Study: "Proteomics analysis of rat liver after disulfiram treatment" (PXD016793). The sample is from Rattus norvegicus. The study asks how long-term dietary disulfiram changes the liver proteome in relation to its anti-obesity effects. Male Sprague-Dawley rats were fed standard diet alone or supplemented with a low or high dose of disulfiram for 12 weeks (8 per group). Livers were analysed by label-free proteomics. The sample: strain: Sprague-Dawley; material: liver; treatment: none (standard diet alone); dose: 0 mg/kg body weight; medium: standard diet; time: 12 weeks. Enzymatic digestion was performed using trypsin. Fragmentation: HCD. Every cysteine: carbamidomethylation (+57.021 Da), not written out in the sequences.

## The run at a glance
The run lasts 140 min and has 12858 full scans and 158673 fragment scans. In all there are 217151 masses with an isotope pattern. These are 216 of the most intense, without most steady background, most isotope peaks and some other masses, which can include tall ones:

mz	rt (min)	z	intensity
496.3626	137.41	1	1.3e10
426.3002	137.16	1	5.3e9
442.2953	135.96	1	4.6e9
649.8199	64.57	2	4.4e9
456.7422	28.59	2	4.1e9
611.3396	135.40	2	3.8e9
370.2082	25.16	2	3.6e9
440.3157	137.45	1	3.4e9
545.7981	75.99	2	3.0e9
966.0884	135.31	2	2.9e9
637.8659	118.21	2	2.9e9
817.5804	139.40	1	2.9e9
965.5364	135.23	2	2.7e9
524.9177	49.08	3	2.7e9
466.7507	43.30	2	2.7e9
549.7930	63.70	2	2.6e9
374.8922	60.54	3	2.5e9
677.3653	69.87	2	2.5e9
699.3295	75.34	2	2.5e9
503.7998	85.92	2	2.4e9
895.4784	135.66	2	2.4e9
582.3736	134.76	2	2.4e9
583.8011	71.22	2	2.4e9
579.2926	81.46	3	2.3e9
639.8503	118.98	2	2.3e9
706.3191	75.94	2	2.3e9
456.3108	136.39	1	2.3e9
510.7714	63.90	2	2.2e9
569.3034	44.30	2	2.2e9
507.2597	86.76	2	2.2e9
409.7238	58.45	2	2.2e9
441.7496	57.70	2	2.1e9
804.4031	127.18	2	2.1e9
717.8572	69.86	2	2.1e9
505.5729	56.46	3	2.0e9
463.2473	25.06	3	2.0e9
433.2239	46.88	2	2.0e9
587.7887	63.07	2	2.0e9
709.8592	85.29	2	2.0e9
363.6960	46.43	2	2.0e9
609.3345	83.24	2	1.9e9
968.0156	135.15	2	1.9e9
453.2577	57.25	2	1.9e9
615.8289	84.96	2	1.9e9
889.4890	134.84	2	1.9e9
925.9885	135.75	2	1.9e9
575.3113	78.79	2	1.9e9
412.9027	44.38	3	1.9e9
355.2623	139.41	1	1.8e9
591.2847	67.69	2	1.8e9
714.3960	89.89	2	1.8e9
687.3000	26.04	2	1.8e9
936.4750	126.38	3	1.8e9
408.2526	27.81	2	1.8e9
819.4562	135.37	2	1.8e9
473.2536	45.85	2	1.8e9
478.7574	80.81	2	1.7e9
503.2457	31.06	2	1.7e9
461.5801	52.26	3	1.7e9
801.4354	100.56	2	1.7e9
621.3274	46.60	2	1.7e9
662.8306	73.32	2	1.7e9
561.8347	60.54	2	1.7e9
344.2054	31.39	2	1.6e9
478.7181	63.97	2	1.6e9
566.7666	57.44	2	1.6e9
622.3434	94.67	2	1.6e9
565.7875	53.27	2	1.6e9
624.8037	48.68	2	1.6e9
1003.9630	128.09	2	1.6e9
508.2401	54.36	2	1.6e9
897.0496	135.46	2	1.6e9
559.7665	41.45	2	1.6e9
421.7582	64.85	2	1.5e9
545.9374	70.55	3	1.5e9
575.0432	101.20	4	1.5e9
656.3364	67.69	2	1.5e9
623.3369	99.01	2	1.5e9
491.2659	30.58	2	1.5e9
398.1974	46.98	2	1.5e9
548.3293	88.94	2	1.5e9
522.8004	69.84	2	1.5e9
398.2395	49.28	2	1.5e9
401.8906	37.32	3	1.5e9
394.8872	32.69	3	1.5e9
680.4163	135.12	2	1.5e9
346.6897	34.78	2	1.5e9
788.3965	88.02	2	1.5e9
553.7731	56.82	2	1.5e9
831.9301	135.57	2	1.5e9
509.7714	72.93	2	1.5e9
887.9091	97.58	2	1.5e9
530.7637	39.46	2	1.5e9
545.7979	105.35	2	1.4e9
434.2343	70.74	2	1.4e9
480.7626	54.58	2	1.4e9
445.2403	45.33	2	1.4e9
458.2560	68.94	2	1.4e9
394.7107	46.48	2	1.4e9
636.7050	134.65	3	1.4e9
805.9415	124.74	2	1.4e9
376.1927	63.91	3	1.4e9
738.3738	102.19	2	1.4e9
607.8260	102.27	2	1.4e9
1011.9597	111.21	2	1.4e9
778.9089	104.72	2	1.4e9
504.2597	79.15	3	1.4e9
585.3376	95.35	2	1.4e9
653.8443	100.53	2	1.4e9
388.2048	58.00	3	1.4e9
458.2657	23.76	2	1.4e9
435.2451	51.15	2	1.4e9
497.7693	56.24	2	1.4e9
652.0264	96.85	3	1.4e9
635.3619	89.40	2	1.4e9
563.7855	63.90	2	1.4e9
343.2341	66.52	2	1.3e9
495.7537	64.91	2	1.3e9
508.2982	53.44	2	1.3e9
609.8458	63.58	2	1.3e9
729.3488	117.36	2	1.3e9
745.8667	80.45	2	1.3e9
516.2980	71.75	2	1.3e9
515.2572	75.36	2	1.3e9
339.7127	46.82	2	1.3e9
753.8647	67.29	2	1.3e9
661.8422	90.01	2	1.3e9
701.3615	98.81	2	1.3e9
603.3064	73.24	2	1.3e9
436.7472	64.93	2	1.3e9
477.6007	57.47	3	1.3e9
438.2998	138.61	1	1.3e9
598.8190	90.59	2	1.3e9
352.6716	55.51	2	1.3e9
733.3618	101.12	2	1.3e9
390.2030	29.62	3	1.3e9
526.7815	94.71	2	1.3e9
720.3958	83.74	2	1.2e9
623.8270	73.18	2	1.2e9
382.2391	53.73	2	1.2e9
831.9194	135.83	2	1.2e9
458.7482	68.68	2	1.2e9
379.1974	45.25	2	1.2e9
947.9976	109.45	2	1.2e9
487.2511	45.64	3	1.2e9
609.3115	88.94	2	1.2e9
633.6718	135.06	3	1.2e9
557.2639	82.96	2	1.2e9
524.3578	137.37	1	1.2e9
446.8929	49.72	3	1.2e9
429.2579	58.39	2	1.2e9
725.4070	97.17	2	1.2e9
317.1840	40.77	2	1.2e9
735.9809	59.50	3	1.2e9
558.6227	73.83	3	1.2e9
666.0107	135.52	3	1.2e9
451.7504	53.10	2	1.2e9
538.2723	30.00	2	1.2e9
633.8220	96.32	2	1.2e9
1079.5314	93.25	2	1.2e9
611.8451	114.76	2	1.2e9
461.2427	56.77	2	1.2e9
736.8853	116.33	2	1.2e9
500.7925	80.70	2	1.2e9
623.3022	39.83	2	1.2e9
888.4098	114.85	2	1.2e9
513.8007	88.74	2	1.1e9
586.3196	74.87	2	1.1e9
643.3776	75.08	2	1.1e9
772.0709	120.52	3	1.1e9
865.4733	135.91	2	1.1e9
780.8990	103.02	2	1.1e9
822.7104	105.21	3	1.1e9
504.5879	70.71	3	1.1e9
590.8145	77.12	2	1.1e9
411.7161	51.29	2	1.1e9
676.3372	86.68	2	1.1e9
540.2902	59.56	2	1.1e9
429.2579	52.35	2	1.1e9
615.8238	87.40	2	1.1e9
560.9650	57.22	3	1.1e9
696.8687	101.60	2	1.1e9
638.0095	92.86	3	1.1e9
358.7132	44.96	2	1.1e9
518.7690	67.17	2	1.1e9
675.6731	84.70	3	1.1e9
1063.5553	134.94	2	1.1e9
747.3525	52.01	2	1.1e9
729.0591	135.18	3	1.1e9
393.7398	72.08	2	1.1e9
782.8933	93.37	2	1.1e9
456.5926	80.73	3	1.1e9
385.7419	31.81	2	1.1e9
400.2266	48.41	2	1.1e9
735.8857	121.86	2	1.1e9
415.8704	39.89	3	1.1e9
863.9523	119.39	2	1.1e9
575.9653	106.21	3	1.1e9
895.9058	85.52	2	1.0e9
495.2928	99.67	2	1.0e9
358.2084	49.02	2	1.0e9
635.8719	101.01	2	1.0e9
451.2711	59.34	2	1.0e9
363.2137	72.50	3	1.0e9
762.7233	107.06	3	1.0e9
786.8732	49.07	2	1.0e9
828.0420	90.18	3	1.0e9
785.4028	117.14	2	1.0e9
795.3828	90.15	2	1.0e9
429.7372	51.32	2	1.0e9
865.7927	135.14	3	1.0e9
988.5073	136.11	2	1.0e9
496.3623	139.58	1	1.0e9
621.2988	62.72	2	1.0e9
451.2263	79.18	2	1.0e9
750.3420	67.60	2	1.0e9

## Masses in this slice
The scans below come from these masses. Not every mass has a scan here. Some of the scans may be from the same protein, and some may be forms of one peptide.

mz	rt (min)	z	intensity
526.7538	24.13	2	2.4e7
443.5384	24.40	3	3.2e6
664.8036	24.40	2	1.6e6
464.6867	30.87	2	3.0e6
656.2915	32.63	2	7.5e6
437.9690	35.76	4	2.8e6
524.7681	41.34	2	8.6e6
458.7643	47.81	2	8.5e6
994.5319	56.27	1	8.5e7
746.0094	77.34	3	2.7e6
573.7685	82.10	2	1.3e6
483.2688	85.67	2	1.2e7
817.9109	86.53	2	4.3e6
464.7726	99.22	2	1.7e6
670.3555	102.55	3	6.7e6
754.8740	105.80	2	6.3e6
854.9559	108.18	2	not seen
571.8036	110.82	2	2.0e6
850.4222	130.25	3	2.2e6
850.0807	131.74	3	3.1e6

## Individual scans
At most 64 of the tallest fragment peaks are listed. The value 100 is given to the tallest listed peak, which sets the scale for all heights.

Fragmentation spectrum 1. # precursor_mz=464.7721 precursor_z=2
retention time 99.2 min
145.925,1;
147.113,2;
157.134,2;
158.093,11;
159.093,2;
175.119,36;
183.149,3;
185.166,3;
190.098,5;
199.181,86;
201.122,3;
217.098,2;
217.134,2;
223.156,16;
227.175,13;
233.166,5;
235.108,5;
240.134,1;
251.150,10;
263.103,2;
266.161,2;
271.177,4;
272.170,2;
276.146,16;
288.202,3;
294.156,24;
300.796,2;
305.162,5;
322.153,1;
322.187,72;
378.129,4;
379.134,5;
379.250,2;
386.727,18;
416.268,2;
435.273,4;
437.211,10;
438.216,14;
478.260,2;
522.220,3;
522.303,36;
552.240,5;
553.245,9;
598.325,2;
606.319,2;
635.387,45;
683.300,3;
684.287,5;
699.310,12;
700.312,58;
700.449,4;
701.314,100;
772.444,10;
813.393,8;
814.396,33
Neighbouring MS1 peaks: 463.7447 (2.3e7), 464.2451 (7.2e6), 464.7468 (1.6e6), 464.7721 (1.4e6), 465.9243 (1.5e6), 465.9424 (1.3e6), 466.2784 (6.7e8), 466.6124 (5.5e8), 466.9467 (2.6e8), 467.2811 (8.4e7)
Hits:
#1 GVHLSFIR	near certain
From: ADP-ribosylation factor GTPase-activating protein 2 (Arfgap2, Q3MID3) (or a close relative)
Peak annotations:
| m/z | ion |
|---|---|
| 635.39 | y5 |
| 175.12 | y1 |
| 522.30 | y4 |
| 294.16 | b3 |
| 386.73 | y6++ |
| 276.15 | b3-H2O |
| 158.09 | y1-NH3 |
| 772.44 | y6 |
| 271.18 | y2-NH3 |
| 435.27 | y3 |
| 288.20 | y2 |
| 266.16 | a3 |

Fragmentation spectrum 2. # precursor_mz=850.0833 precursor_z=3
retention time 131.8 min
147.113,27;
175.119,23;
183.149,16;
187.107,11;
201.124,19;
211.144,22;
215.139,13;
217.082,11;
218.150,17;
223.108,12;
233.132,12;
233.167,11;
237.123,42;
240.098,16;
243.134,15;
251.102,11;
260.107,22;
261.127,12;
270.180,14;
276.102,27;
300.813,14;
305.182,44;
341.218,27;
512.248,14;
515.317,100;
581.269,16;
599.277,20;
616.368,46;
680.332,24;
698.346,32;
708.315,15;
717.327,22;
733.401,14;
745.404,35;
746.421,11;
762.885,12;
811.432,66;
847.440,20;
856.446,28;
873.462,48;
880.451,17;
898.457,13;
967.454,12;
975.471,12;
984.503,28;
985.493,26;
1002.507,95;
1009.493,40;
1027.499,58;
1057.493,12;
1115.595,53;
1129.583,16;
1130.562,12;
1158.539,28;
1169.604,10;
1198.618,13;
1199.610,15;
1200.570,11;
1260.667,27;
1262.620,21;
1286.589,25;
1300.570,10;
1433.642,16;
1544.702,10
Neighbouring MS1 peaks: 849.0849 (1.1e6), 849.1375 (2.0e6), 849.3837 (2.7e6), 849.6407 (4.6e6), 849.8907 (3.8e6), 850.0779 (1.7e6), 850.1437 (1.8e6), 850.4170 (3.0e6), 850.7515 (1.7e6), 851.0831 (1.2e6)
Hits:
#1 SSISHSVLSEMQM[+15.9949]IEQETPLSAK	near certain
From: ADP-ribosylation factor GTPase-activating protein 2 (Arfgap2, Q3MID3)
Peak annotations:
| m/z | ion |
|---|---|
| 515.32 | y5 |
| 1002.51 | y9 |
| 811.43 | b8 |
| 1027.50 | b10 |
| 1115.60 | y10 |
| 873.46 | y8 |
| 616.37 | y6 |
| 305.18 | y3 |
| 1009.49 | b10-H2O |
| 745.40 | y7 |
| 698.35 | b7 |
| 856.45 | y8-NH3 |
| 1158.54 | b11 |
| 984.50 | y9-H2O |
| 276.10 | int. QM[+15.9949] |
| 147.11 | y1 |
| 985.49 | y9-NH3 |
| 1286.59 | b12 |
| 680.33 | b7-H2O |
| 260.11 | int. MQ |
| 717.33 | b13++ |
| 211.14 | int. PL |
| 1262.62 | y11 |
| 599.28 | b6 |
| 201.12 | y2-NH3 |
| 218.15 | y2 |
| 880.45 | b9-H2O |
| 183.15 | int. PL-CO |
| 581.27 | b6-H2O |
| 1433.64 | b13 |
| 708.32 | b13-H2O++ |
| 243.13 | int. IE |
| 512.25 | b5 |
| 898.46 | b9 |
| 215.14 | int. IE-CO |
| 1057.49 | b19-NH3++ |
| 233.13 | int. M[+15.9949]I-CO |
| 261.13 | int. M[+15.9949]I |
| 975.47 | y17++ |
| 217.08 | int. SE |
| 187.11 | int. SV |

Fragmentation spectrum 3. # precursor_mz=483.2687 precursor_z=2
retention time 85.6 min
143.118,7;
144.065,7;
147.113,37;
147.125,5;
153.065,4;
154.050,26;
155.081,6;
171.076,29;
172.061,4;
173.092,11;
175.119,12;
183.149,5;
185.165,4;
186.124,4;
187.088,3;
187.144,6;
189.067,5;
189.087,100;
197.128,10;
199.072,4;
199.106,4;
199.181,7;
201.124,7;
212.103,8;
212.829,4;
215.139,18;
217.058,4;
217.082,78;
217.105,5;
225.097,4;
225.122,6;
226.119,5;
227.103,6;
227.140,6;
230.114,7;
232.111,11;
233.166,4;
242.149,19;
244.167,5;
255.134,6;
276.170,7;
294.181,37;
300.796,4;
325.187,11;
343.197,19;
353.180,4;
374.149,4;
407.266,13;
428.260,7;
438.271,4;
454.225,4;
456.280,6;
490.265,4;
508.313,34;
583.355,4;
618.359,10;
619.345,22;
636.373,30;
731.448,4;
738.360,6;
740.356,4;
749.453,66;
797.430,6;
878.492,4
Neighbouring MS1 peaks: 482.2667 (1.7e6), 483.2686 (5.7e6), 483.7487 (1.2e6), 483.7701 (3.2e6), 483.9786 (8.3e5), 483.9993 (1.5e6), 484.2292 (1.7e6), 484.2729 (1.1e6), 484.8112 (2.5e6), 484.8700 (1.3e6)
Hits:
#1 SEIQTLFK	near certain
From: ADP-ribosylation factor GTPase-activating protein 2 (Arfgap2, Q3MID3)
Peak annotations:
| m/z | ion |
|---|---|
| 189.09 | a2 |
| 217.08 | b2 |
| 749.45 | y6 |
| 294.18 | y2 |
| 147.11 | y1 |
| 508.31 | y4 |
| 636.37 | y5 |
| 619.35 | y5-NH3 |
| 242.15 | int. IQ |
| 343.20 | int. IQT |
| 215.14 | int. TL |
| 407.27 | y3 |
| 325.19 | int. IQT-H2O |
| 618.36 | y5-H2O |
| 197.13 | int. TL-H2O |
| 212.10 | int. QT-H2O |
| 230.11 | int. QT |
| 276.17 | y2-H2O |
| 187.14 | int. TL-CO |
| 456.28 | int. IQTL |
| 731.45 | y6-H2O |
| 490.27 | int. QTLF |
| 878.49 | y7 |
| 199.07 | b2-H2O |

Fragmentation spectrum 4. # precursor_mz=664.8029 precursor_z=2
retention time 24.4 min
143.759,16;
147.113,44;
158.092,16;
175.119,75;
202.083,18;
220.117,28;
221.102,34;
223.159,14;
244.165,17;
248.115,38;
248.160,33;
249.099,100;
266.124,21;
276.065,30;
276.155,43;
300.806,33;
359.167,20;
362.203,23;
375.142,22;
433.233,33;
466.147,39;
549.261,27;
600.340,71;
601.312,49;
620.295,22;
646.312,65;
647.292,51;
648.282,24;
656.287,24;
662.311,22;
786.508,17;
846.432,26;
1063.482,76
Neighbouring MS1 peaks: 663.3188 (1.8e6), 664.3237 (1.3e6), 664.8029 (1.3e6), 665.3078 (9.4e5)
Hits:
#1 QHGCLANDANTK	near certain
From: ADP-ribosylation factor GTPase-activating protein 2 (Arfgap2, Q3MID3)
Peak annotations:
| m/z | ion |
|---|---|
| 249.10 | b2-NH3 |
| 1063.48 | y10 |
| 147.11 | y1 |
| 466.15 | b4-NH3 |
| 248.12 | b2-H2O |
| 248.16 | y2 |
| 846.43 | y8 |
| 656.29 | precursor-NH3++ |
| 362.20 | y3 |
| 662.31 | y6 |
| 266.12 | b2 |

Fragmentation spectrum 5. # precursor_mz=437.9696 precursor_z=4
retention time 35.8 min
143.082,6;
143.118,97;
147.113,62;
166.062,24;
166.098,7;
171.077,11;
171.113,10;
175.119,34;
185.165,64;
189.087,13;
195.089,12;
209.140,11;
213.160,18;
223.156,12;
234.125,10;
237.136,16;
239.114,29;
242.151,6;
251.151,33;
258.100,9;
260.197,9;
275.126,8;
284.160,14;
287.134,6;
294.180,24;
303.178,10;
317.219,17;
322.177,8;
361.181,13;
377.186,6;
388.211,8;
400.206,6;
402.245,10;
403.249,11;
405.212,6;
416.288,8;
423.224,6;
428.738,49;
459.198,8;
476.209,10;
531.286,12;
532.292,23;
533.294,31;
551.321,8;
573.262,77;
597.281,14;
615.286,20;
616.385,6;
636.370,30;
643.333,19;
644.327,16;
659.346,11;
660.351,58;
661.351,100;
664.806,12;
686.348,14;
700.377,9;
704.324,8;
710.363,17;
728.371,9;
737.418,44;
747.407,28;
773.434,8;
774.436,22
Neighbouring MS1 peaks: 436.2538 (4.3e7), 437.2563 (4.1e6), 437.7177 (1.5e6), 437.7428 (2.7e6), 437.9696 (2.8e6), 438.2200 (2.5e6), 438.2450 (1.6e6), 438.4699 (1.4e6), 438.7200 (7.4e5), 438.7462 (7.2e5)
Hits:
#1 GIIHHVCDEHKEFK	very likely
From: DEP domain containing MTOR-interacting protein (Deptor, A0A8I6AIZ7)
Peak annotations:
| m/z | ion |
|---|---|
| 143.12 | a2 |
| 147.11 | y1 |
| 294.18 | y2 |
| 664.81 | y10++ |
| 403.25 | b4-H2O |
| 171.11 | b2 |
| 551.32 | y4 |
| 400.21 | b7-H2O++ |
| 405.21 | y3-H2O |
| 423.22 | y3 |
Likely co-fragmented peptide: HTGYVGLK (2+), giving b2 239.11, y2 260.20, y3 317.22, y4 416.29, b4 459.20, b6 615.29, y6 636.37, b7 728.37, y7 737.42

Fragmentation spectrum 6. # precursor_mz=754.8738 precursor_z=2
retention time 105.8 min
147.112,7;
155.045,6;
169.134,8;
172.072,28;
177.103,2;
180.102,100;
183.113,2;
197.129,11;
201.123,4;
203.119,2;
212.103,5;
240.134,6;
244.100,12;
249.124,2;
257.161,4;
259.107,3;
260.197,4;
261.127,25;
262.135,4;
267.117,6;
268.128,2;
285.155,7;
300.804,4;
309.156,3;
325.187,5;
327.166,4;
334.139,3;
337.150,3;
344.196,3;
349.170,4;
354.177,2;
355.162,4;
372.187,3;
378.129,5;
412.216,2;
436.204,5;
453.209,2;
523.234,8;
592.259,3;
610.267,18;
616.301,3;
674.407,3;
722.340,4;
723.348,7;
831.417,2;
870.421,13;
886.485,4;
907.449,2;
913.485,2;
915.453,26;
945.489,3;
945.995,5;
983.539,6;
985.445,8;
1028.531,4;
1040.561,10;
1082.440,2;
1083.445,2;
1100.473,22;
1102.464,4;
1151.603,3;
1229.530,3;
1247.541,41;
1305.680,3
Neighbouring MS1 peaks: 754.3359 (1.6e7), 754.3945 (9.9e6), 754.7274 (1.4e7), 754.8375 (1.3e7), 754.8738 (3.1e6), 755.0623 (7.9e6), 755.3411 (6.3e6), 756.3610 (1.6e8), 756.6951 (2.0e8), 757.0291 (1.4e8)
Hits:
#1 EFGFLPTTPSEQR	very likely
From: Syntaxin-7 (Stx7, O70257)
Peak annotations:
| m/z | ion |
|---|---|
| 915.45 | y8 |
| 1028.53 | y9 |
| 259.11 | b2-H2O |
| 616.30 | y5 |
| 334.14 | b3 |
| 249.12 | a2 |

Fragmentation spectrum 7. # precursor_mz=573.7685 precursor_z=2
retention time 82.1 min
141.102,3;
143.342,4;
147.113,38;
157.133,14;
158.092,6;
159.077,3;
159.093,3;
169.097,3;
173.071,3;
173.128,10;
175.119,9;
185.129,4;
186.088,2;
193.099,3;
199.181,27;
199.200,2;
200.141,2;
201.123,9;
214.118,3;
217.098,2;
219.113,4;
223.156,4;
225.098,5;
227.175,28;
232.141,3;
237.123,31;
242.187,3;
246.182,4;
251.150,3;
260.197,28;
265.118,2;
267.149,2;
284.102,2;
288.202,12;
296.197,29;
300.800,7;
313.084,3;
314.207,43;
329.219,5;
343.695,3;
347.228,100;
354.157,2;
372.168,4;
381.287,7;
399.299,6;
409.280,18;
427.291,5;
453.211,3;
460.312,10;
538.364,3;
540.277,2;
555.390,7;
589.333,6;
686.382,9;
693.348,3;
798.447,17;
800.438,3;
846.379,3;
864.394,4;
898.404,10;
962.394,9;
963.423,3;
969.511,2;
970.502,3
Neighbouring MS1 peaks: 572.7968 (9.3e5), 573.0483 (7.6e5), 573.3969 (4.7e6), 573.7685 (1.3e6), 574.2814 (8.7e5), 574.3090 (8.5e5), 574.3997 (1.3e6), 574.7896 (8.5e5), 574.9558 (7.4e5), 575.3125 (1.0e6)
Hits: unidentified

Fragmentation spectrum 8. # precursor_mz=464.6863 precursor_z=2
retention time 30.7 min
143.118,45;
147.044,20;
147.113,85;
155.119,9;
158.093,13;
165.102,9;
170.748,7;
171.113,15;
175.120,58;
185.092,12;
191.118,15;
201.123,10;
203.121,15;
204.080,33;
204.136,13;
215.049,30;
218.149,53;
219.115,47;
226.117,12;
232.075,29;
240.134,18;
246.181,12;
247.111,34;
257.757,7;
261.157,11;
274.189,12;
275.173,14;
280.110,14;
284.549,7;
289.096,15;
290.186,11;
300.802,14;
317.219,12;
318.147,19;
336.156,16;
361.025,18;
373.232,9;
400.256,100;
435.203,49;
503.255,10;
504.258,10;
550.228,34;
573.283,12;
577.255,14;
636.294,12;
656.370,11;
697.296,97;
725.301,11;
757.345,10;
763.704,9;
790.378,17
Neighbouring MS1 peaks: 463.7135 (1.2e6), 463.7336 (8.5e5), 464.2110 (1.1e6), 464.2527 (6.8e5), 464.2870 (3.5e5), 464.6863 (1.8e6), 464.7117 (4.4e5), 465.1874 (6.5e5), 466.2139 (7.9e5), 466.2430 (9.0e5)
Hits:
#1 ACFDCGAK	near certain
From: ADP-ribosylation factor GTPase-activating protein 2 (Arfgap2, Q3MID3)
Peak annotations:
| m/z | ion |
|---|---|
| 697.30 | y6 |
| 147.11 | y1 |
| 218.15 | y2 |
| 435.20 | y4 |
| 550.23 | y5 |
| 204.08 | a2 |
| 232.08 | b2 |
| 289.10 | int. CGA |
| 275.17 | y3 |
| 201.12 | y2-NH3 |

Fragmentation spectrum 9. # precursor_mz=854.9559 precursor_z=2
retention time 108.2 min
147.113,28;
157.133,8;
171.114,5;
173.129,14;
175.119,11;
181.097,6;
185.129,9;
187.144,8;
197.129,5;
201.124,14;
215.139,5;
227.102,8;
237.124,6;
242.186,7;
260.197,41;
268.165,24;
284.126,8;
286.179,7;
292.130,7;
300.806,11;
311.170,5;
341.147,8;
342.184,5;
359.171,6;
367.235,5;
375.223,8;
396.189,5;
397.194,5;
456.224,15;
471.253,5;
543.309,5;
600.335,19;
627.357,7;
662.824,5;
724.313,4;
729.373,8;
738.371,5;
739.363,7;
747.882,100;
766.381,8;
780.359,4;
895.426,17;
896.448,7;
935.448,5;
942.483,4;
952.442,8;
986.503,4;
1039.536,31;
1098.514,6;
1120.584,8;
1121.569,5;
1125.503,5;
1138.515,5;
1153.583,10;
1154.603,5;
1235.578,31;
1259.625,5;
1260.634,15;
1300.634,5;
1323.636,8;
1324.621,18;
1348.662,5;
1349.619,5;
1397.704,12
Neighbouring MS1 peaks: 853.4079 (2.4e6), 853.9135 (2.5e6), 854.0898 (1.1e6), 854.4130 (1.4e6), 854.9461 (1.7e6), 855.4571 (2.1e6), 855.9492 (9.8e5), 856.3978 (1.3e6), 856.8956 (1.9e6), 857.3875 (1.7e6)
Hits:
#1 LTPPFNPNVEGPADLK	very likely
From: Serine/threonine-protein kinase Sgk2 (Sgk2, Q8R4U9)
Peak annotations:
| m/z | ion |
|---|---|
| 747.88 | y14++ |
| 260.20 | y2 |
| 1039.54 | y10 |
| 147.11 | y1 |
| 600.34 | y6 |
| 456.22 | int. PPFN |
| 1397.70 | y13 |
| 1153.58 | y11 |
| 187.14 | a2 |
| 341.15 | int. GPAD |
| 375.22 | y3 |
| 729.37 | y7 |
| 242.19 | y2-H2O |
| 739.36 | y14-NH3++ |
| 359.17 | int. PFN |
| 197.13 | b2-H2O |
| 215.14 | b2 |
| 543.31 | y5 |
| 311.17 | int. PNV |
| 942.48 | y9 |

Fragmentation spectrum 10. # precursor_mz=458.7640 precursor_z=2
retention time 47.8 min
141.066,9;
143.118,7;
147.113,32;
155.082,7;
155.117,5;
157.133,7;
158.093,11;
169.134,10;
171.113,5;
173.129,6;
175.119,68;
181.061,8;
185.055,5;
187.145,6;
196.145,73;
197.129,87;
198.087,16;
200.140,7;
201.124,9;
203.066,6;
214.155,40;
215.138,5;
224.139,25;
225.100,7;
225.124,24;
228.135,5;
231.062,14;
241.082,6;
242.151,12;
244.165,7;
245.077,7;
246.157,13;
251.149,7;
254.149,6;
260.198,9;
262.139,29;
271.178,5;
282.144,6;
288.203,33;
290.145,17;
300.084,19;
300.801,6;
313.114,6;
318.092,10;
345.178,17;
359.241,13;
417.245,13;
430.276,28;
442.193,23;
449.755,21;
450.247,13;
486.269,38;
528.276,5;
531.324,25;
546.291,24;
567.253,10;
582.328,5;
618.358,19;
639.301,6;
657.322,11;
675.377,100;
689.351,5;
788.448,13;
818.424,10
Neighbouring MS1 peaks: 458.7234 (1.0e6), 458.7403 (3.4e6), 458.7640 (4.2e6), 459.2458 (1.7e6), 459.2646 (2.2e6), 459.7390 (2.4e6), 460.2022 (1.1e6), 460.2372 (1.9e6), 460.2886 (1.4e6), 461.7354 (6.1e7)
Hits:
#1 QLGSTALAR	near certain
From: ADP-ribosylation factor GTPase-activating protein 2 (Arfgap2, Q3MID3)
Peak annotations:
| m/z | ion |
|---|---|
| 675.38 | y7 |
| 175.12 | y1 |
| 214.16 | a2 |
| 430.28 | y4 |
| 531.32 | y5 |
| 224.14 | b2-H2O |
| 225.12 | b2-NH3 |
| 449.76 | precursor-H2O++ |
| 618.36 | y6 |
| 246.16 | y2 |
| 450.25 | precursor-NH3++ |
| 359.24 | y3 |
| 242.15 | b2 |
| 158.09 | y1-NH3 |
| 282.14 | b3-NH3 |
| 271.18 | a3 |

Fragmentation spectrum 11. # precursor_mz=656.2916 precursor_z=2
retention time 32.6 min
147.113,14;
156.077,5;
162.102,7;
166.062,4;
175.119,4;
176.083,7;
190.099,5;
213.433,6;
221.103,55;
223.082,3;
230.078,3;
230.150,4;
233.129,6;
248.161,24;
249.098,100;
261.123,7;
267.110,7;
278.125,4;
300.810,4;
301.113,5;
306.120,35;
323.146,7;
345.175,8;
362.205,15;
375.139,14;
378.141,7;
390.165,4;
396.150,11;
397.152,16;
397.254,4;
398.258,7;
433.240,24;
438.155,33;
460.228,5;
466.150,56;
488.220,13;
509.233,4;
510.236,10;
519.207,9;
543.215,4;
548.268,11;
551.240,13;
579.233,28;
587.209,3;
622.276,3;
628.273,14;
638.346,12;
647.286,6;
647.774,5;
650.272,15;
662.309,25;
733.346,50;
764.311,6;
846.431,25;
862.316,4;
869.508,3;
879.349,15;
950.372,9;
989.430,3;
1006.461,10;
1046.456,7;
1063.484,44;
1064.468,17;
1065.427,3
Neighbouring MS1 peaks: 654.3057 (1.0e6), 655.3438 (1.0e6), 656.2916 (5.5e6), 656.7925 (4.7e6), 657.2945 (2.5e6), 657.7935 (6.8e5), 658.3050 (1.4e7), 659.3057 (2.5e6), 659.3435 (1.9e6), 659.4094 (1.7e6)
Against scan 4, this peptide measures about 17.02 Da lighter. Recurring here: scan 4's y1, y2, y3, y6, y8 and y10. Shifted by that mass: that scan's b2 to 249.10.
Hits:
#1 [-17.0265]-QHGCLANDANTK	near certain
From: ADP-ribosylation factor GTPase-activating protein 2 (Arfgap2, Q3MID3)
Peak annotations:
| m/z | ion |
|---|---|
| 249.10 | b2 |
| 466.15 | b4 |
| 221.10 | a2 |
| 733.35 | y7 |
| 1063.48 | y10 |
| 306.12 | b3 |
| 438.16 | a4 |
| 579.23 | b5 |
| 662.31 | y6 |
| 846.43 | y8 |
| 248.16 | y2 |
| 433.24 | y4 |
| 650.27 | b6 |
| 879.35 | b8 |
| 362.21 | y3 |
| 147.11 | y1 |
| 551.24 | a5 |
| 548.27 | y5 |
| 1006.46 | y9 |
| 950.37 | b9 |
| 345.18 | y3-NH3 |
| 1046.46 | y10-NH3 |
| 323.15 | y6-NH3++ |
| 647.29 | precursor-H2O++ |
| 764.31 | b7 |
| 647.77 | precursor-NH3++ |
| 301.11 | int. AND |
| 230.15 | y2-H2O |
| 278.13 | a3 |
| 862.32 | b8-NH3 |
| 989.43 | y9-NH3 |
| 230.08 | int. ND |
| 622.28 | a6 |

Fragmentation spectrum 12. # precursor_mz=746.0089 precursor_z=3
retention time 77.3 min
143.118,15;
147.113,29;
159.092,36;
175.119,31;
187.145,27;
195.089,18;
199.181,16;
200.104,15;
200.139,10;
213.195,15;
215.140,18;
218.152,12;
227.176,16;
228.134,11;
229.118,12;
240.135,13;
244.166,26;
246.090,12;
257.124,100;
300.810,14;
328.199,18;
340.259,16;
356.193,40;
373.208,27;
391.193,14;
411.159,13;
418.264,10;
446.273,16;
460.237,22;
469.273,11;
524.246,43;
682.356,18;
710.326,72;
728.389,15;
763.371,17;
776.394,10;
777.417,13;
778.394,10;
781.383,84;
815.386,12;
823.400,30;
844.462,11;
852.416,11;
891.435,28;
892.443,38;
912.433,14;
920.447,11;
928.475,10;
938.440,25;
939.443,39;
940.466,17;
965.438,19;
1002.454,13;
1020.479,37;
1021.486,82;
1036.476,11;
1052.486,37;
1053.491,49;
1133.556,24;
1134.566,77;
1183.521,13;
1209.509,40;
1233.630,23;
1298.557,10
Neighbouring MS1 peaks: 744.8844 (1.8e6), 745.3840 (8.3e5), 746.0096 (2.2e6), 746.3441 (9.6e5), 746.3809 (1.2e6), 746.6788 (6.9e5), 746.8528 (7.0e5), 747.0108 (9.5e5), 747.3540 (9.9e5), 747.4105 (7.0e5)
Hits:
#1 HGTDLWIDNMNSAPSHSPEK	near certain
From: ADP-ribosylation factor GTPase-activating protein 2 (Arfgap2, Q3MID3)
Peak annotations:
| m/z | ion |
|---|---|
| 781.38 | y7 |
| 1021.49 | y18++ |
| 710.33 | b6 |
| 1053.49 | y10 |
| 524.25 | b5 |
| 939.44 | y9 |
| 1052.49 | b9 |
| 159.09 | imm W |
| 823.40 | b7 |
| 147.11 | y1 |
| 373.21 | y3 |
| 938.44 | b8 |
| 460.24 | y4 |
| 195.09 | b2 |
| 763.37 | y7-H2O |
| 391.19 | y7++ |
| 1183.52 | b10 |
| 411.16 | b4 |
| 246.09 | int. NM |
| 229.12 | int. DL |
| 852.42 | y8 |
| 1036.48 | y10-NH3 |
| 1298.56 | y12 |

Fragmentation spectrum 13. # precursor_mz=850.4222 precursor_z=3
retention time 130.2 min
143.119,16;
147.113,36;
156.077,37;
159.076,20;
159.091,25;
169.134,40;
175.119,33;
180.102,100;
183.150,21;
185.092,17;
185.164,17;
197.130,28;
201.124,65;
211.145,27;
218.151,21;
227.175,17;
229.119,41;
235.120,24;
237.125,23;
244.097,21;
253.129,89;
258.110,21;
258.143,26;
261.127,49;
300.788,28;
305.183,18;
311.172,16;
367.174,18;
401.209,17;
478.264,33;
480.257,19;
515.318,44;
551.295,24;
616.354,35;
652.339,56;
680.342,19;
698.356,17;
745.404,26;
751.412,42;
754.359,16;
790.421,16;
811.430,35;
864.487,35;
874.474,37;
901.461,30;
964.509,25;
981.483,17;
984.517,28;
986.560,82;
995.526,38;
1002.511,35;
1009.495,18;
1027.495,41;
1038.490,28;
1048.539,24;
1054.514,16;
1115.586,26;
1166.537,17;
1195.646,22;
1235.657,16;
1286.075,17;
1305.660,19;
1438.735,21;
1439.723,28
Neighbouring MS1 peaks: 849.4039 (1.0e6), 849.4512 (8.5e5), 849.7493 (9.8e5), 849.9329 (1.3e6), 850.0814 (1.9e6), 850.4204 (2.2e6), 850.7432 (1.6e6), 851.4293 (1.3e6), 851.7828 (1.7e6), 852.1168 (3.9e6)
Hits:
#1 SSISHSVLSEMQM[+15.9949]IEQETPLSAK with an M+1 precursor	toss-up
#2 SSISHSVLSEM[+15.9949]QMIEQETPLSAK with an M+1 precursor	long shot
From: ADP-ribosylation factor GTPase-activating protein 2 (Arfgap2, Q3MID3)
Peak annotations for the leading candidate:
| m/z | ion |
|---|---|
| 201.12 | y2-NH3 |
| 515.32 | y5 |
| 1027.50 | b10 |
| 147.11 | y1 |
| 1002.51 | y9 |
| 616.35 | y6 |
| 811.43 | b8 |
| 984.52 | y9-H2O |
| 745.40 | y7 |
| 1115.59 | y10 |
| 218.15 | y2 |
| 680.34 | b7-H2O |
| 1009.50 | b10-H2O |
| 305.18 | y3 |
| 698.36 | b7 |
| 754.36 | y20+++ |

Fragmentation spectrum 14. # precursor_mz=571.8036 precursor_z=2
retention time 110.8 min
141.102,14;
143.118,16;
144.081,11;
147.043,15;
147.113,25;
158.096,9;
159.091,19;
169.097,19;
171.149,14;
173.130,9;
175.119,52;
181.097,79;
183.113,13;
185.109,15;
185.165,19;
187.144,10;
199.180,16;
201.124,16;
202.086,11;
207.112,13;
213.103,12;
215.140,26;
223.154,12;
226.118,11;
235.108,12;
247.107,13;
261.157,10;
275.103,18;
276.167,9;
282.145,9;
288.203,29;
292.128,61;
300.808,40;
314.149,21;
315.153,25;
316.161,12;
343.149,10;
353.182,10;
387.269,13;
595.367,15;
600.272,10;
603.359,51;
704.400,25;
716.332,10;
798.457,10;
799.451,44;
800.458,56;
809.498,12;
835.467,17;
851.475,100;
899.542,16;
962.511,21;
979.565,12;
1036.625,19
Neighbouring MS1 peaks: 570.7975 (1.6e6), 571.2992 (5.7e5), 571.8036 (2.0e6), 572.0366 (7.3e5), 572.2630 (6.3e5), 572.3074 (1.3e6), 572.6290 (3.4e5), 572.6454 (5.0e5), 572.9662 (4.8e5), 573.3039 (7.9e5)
Hits:
#1 YQFTPAFLR	near certain
From: Similar to Unc-119 protein homolog (Retinal protein 4) (RRG4) (Predicted), isoform CRA_a (Unc119b, A6J1W7)
Peak annotations:
| m/z | ion |
|---|---|
| 851.48 | y7 |
| 292.13 | b2 |
| 175.12 | y1 |
| 603.36 | y5 |
| 288.20 | y2 |
| 704.40 | y6 |
| 962.51 | y8-NH3 |
| 275.10 | b2-NH3 |

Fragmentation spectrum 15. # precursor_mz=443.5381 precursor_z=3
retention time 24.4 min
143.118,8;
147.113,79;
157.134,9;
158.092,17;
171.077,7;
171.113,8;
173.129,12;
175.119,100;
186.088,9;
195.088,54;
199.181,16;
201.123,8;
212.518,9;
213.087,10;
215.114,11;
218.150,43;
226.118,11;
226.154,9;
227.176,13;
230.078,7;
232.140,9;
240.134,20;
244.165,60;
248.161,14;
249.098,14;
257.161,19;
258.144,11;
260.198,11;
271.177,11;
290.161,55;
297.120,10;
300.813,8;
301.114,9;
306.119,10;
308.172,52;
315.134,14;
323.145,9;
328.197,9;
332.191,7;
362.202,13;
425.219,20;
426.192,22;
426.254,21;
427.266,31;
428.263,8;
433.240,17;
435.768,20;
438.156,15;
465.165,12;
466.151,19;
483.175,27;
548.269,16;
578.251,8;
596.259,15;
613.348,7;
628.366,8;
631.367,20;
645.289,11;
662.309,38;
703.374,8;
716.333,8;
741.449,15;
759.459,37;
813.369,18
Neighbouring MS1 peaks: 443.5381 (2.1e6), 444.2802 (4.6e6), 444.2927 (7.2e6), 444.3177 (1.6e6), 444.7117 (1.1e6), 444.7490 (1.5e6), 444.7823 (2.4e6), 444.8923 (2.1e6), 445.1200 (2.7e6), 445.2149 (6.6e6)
The same neutral mass as scan 4, in a different charge state and at about the same time. Shared peaks include that scan's y1, y2, y3 and y6.
Hits:
#1 QHGCLANDANTK	near certain
From: ADP-ribosylation factor GTPase-activating protein 2 (Arfgap2, Q3MID3)
Peak annotations:
| m/z | ion |
|---|---|
| 147.11 | y1 |
| 662.31 | y6 |
| 483.18 | b4 |
| 466.15 | b4-NH3 |
| 433.24 | y4 |
| 548.27 | y5 |
| 596.26 | b5 |
| 248.16 | y2 |
| 249.10 | b2-NH3 |
| 362.20 | y3 |
| 465.17 | b4-H2O |
| 645.29 | y6-NH3 |
| 306.12 | b3-NH3 |
| 301.11 | int. AND |
| 323.15 | b3 |
| 578.25 | b5-H2O |

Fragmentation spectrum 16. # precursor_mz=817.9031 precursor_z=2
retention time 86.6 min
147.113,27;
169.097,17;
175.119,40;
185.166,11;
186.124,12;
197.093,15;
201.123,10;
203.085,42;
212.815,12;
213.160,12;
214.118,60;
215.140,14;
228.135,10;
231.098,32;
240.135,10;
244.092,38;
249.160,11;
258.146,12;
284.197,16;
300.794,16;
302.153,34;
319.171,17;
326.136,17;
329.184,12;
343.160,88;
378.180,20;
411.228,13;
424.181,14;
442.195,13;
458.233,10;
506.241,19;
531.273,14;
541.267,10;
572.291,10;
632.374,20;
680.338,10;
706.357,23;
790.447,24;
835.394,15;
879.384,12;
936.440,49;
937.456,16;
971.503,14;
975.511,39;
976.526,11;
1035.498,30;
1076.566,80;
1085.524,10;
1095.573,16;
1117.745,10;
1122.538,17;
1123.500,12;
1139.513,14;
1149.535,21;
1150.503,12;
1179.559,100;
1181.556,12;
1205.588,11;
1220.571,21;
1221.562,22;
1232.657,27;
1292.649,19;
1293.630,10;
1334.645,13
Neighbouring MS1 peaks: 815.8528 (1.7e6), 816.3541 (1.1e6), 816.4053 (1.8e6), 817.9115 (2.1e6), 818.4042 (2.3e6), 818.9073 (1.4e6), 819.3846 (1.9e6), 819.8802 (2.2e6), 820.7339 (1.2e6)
Hits:
#1 MAVLANGVM[+15.9949]NSLQDR	very likely
From: ADP-ribosylation factor GTPase-activating protein 2 (Arfgap2, Q3MID3)
Peak annotations:
| m/z | ion |
|---|---|
| 203.09 | b2 |
| 175.12 | y1 |
| 302.15 | b3 |
| 1035.50 | y9 |
| 1149.54 | y10 |
| 1220.57 | y11 |
Likely co-fragmented peptide: TEATGVTGQASSLLSGR (2+), giving b2 231.10, y3 319.17, y6 632.37, y8 790.45, y11 1076.57, y13 1232.66

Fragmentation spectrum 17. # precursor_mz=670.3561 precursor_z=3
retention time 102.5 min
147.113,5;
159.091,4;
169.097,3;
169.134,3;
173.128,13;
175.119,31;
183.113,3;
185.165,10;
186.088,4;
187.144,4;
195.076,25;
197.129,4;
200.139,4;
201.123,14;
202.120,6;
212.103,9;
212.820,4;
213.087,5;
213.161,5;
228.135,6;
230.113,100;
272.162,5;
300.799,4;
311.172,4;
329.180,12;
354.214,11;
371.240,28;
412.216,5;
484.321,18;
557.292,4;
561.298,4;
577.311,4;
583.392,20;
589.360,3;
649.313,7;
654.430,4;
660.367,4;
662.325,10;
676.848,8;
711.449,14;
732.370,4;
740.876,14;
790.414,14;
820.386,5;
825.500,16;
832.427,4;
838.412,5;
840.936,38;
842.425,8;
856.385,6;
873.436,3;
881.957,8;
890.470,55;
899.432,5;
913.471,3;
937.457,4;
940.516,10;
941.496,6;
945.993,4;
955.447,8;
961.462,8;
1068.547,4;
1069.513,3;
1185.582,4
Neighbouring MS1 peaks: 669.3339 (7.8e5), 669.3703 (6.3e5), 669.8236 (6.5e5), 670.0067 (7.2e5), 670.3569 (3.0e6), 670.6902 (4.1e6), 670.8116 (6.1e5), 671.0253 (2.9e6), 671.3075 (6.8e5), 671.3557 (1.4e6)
Hits:
#1 TVGATVEFTVGDRPVTGFR	very likely
From: Similar to Unc-119 protein homolog (Retinal protein 4) (RRG4) (Predicted), isoform CRA_a (Unc119b, A6J1W7)
Peak annotations:
| m/z | ion |
|---|---|
| 230.11 | int. GAT |
| 840.94 | y15++ |
| 175.12 | y1 |
| 201.12 | b2 |
| 790.41 | y14++ |
| 740.88 | y13++ |
| 173.13 | a2 |
| 329.18 | b4 |
| 212.10 | int. GAT-H2O |
| 228.14 | int. VGA |
| 412.22 | b5-H2O |
| 272.16 | int. ATV |
| 732.37 | y13-NH3++ |
| 311.17 | b4-H2O |
| 832.43 | y15-NH3++ |
| 945.99 | y18-NH3++ |
| 183.11 | b2-H2O |

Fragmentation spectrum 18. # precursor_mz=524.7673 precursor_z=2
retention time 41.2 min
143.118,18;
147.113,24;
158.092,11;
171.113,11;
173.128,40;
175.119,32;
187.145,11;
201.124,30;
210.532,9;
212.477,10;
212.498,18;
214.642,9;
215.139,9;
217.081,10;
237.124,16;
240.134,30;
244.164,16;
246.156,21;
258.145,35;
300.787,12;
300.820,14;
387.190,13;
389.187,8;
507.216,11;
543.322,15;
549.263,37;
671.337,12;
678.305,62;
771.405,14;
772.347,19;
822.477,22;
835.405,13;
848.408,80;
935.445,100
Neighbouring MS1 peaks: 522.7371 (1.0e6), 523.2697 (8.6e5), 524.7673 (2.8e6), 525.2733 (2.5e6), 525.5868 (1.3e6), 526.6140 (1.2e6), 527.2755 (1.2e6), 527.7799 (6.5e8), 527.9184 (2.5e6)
Hits:
#1 ISGLESSEAR	near certain
From: ADP-ribosylation factor GTPase-activating protein 2 (Arfgap2, Q3MID3)
Peak annotations:
| m/z | ion |
|---|---|
| 935.45 | y9 |
| 848.41 | y8 |
| 678.31 | y6 |
| 173.13 | a2 |
| 549.26 | y5 |
| 258.15 | b3 |
| 175.12 | y1 |
| 201.12 | b2 |
| 240.13 | b3-H2O |
| 246.16 | y2 |
| 143.12 | int. GL-CO |
| 387.19 | y7-H2O++ |
| 171.11 | int. GL |
| 158.09 | y1-NH3 |
| 217.08 | int. ES |

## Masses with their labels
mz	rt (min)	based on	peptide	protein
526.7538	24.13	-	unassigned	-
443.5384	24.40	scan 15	QHGCLANDANTK	Arfgap2
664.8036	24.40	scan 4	QHGCLANDANTK	Arfgap2
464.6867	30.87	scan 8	ACFDCGAK	Arfgap2
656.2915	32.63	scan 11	[-17.0265]-QHGCLANDANTK	Arfgap2
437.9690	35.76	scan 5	GIIHHVCDEHKEFK	Deptor
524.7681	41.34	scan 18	ISGLESSEAR	Arfgap2
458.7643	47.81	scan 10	QLGSTALAR	Arfgap2
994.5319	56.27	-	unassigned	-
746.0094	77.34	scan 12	HGTDLWIDNMNSAPSHSPEK	Arfgap2
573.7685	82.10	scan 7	unassigned	-
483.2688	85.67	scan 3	SEIQTLFK	Arfgap2
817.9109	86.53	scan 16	MAVLANGVM[+15.9949]NSLQDR	Arfgap2
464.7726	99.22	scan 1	GVHLSFIR	Arfgap2 (or a close relative)
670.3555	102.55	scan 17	TVGATVEFTVGDRPVTGFR	Unc119b
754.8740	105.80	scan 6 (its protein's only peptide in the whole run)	EFGFLPTTPSEQR	Stx7 (rests on one peptide)
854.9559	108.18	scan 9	LTPPFNPNVEGPADLK	Sgk2
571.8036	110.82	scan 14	YQFTPAFLR	Unc119b
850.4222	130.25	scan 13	SSISHSVLSEMQM[+15.9949]IEQETPLSAK with an M+1 precursor (site uncertain)	Arfgap2
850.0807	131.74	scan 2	SSISHSVLSEMQM[+15.9949]IEQETPLSAK	Arfgap2

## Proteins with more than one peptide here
- Scans 1, 2, 3, 4, 8, 10, 11, 12, 13, 15, 16 and 18: 9 peptides of ADP-ribosylation factor GTPase-activating protein 2 (Arfgap2, Q3MID3). These scans cover residues 8-15, 25-32, 57-64, 94-105, 120-148, 313-335, 412-421 and 502-516 of its 520 residues. 1 of the peptides could also come from a close relative.
- Scans 14 and 17: 2 peptides of Similar to Unc-119 protein homolog (Retinal protein 4) (RRG4) (Predicted), isoform CRA_a (Unc119b, A6J1W7). These scans cover residues 142-150 and 153-171 of its 251 residues.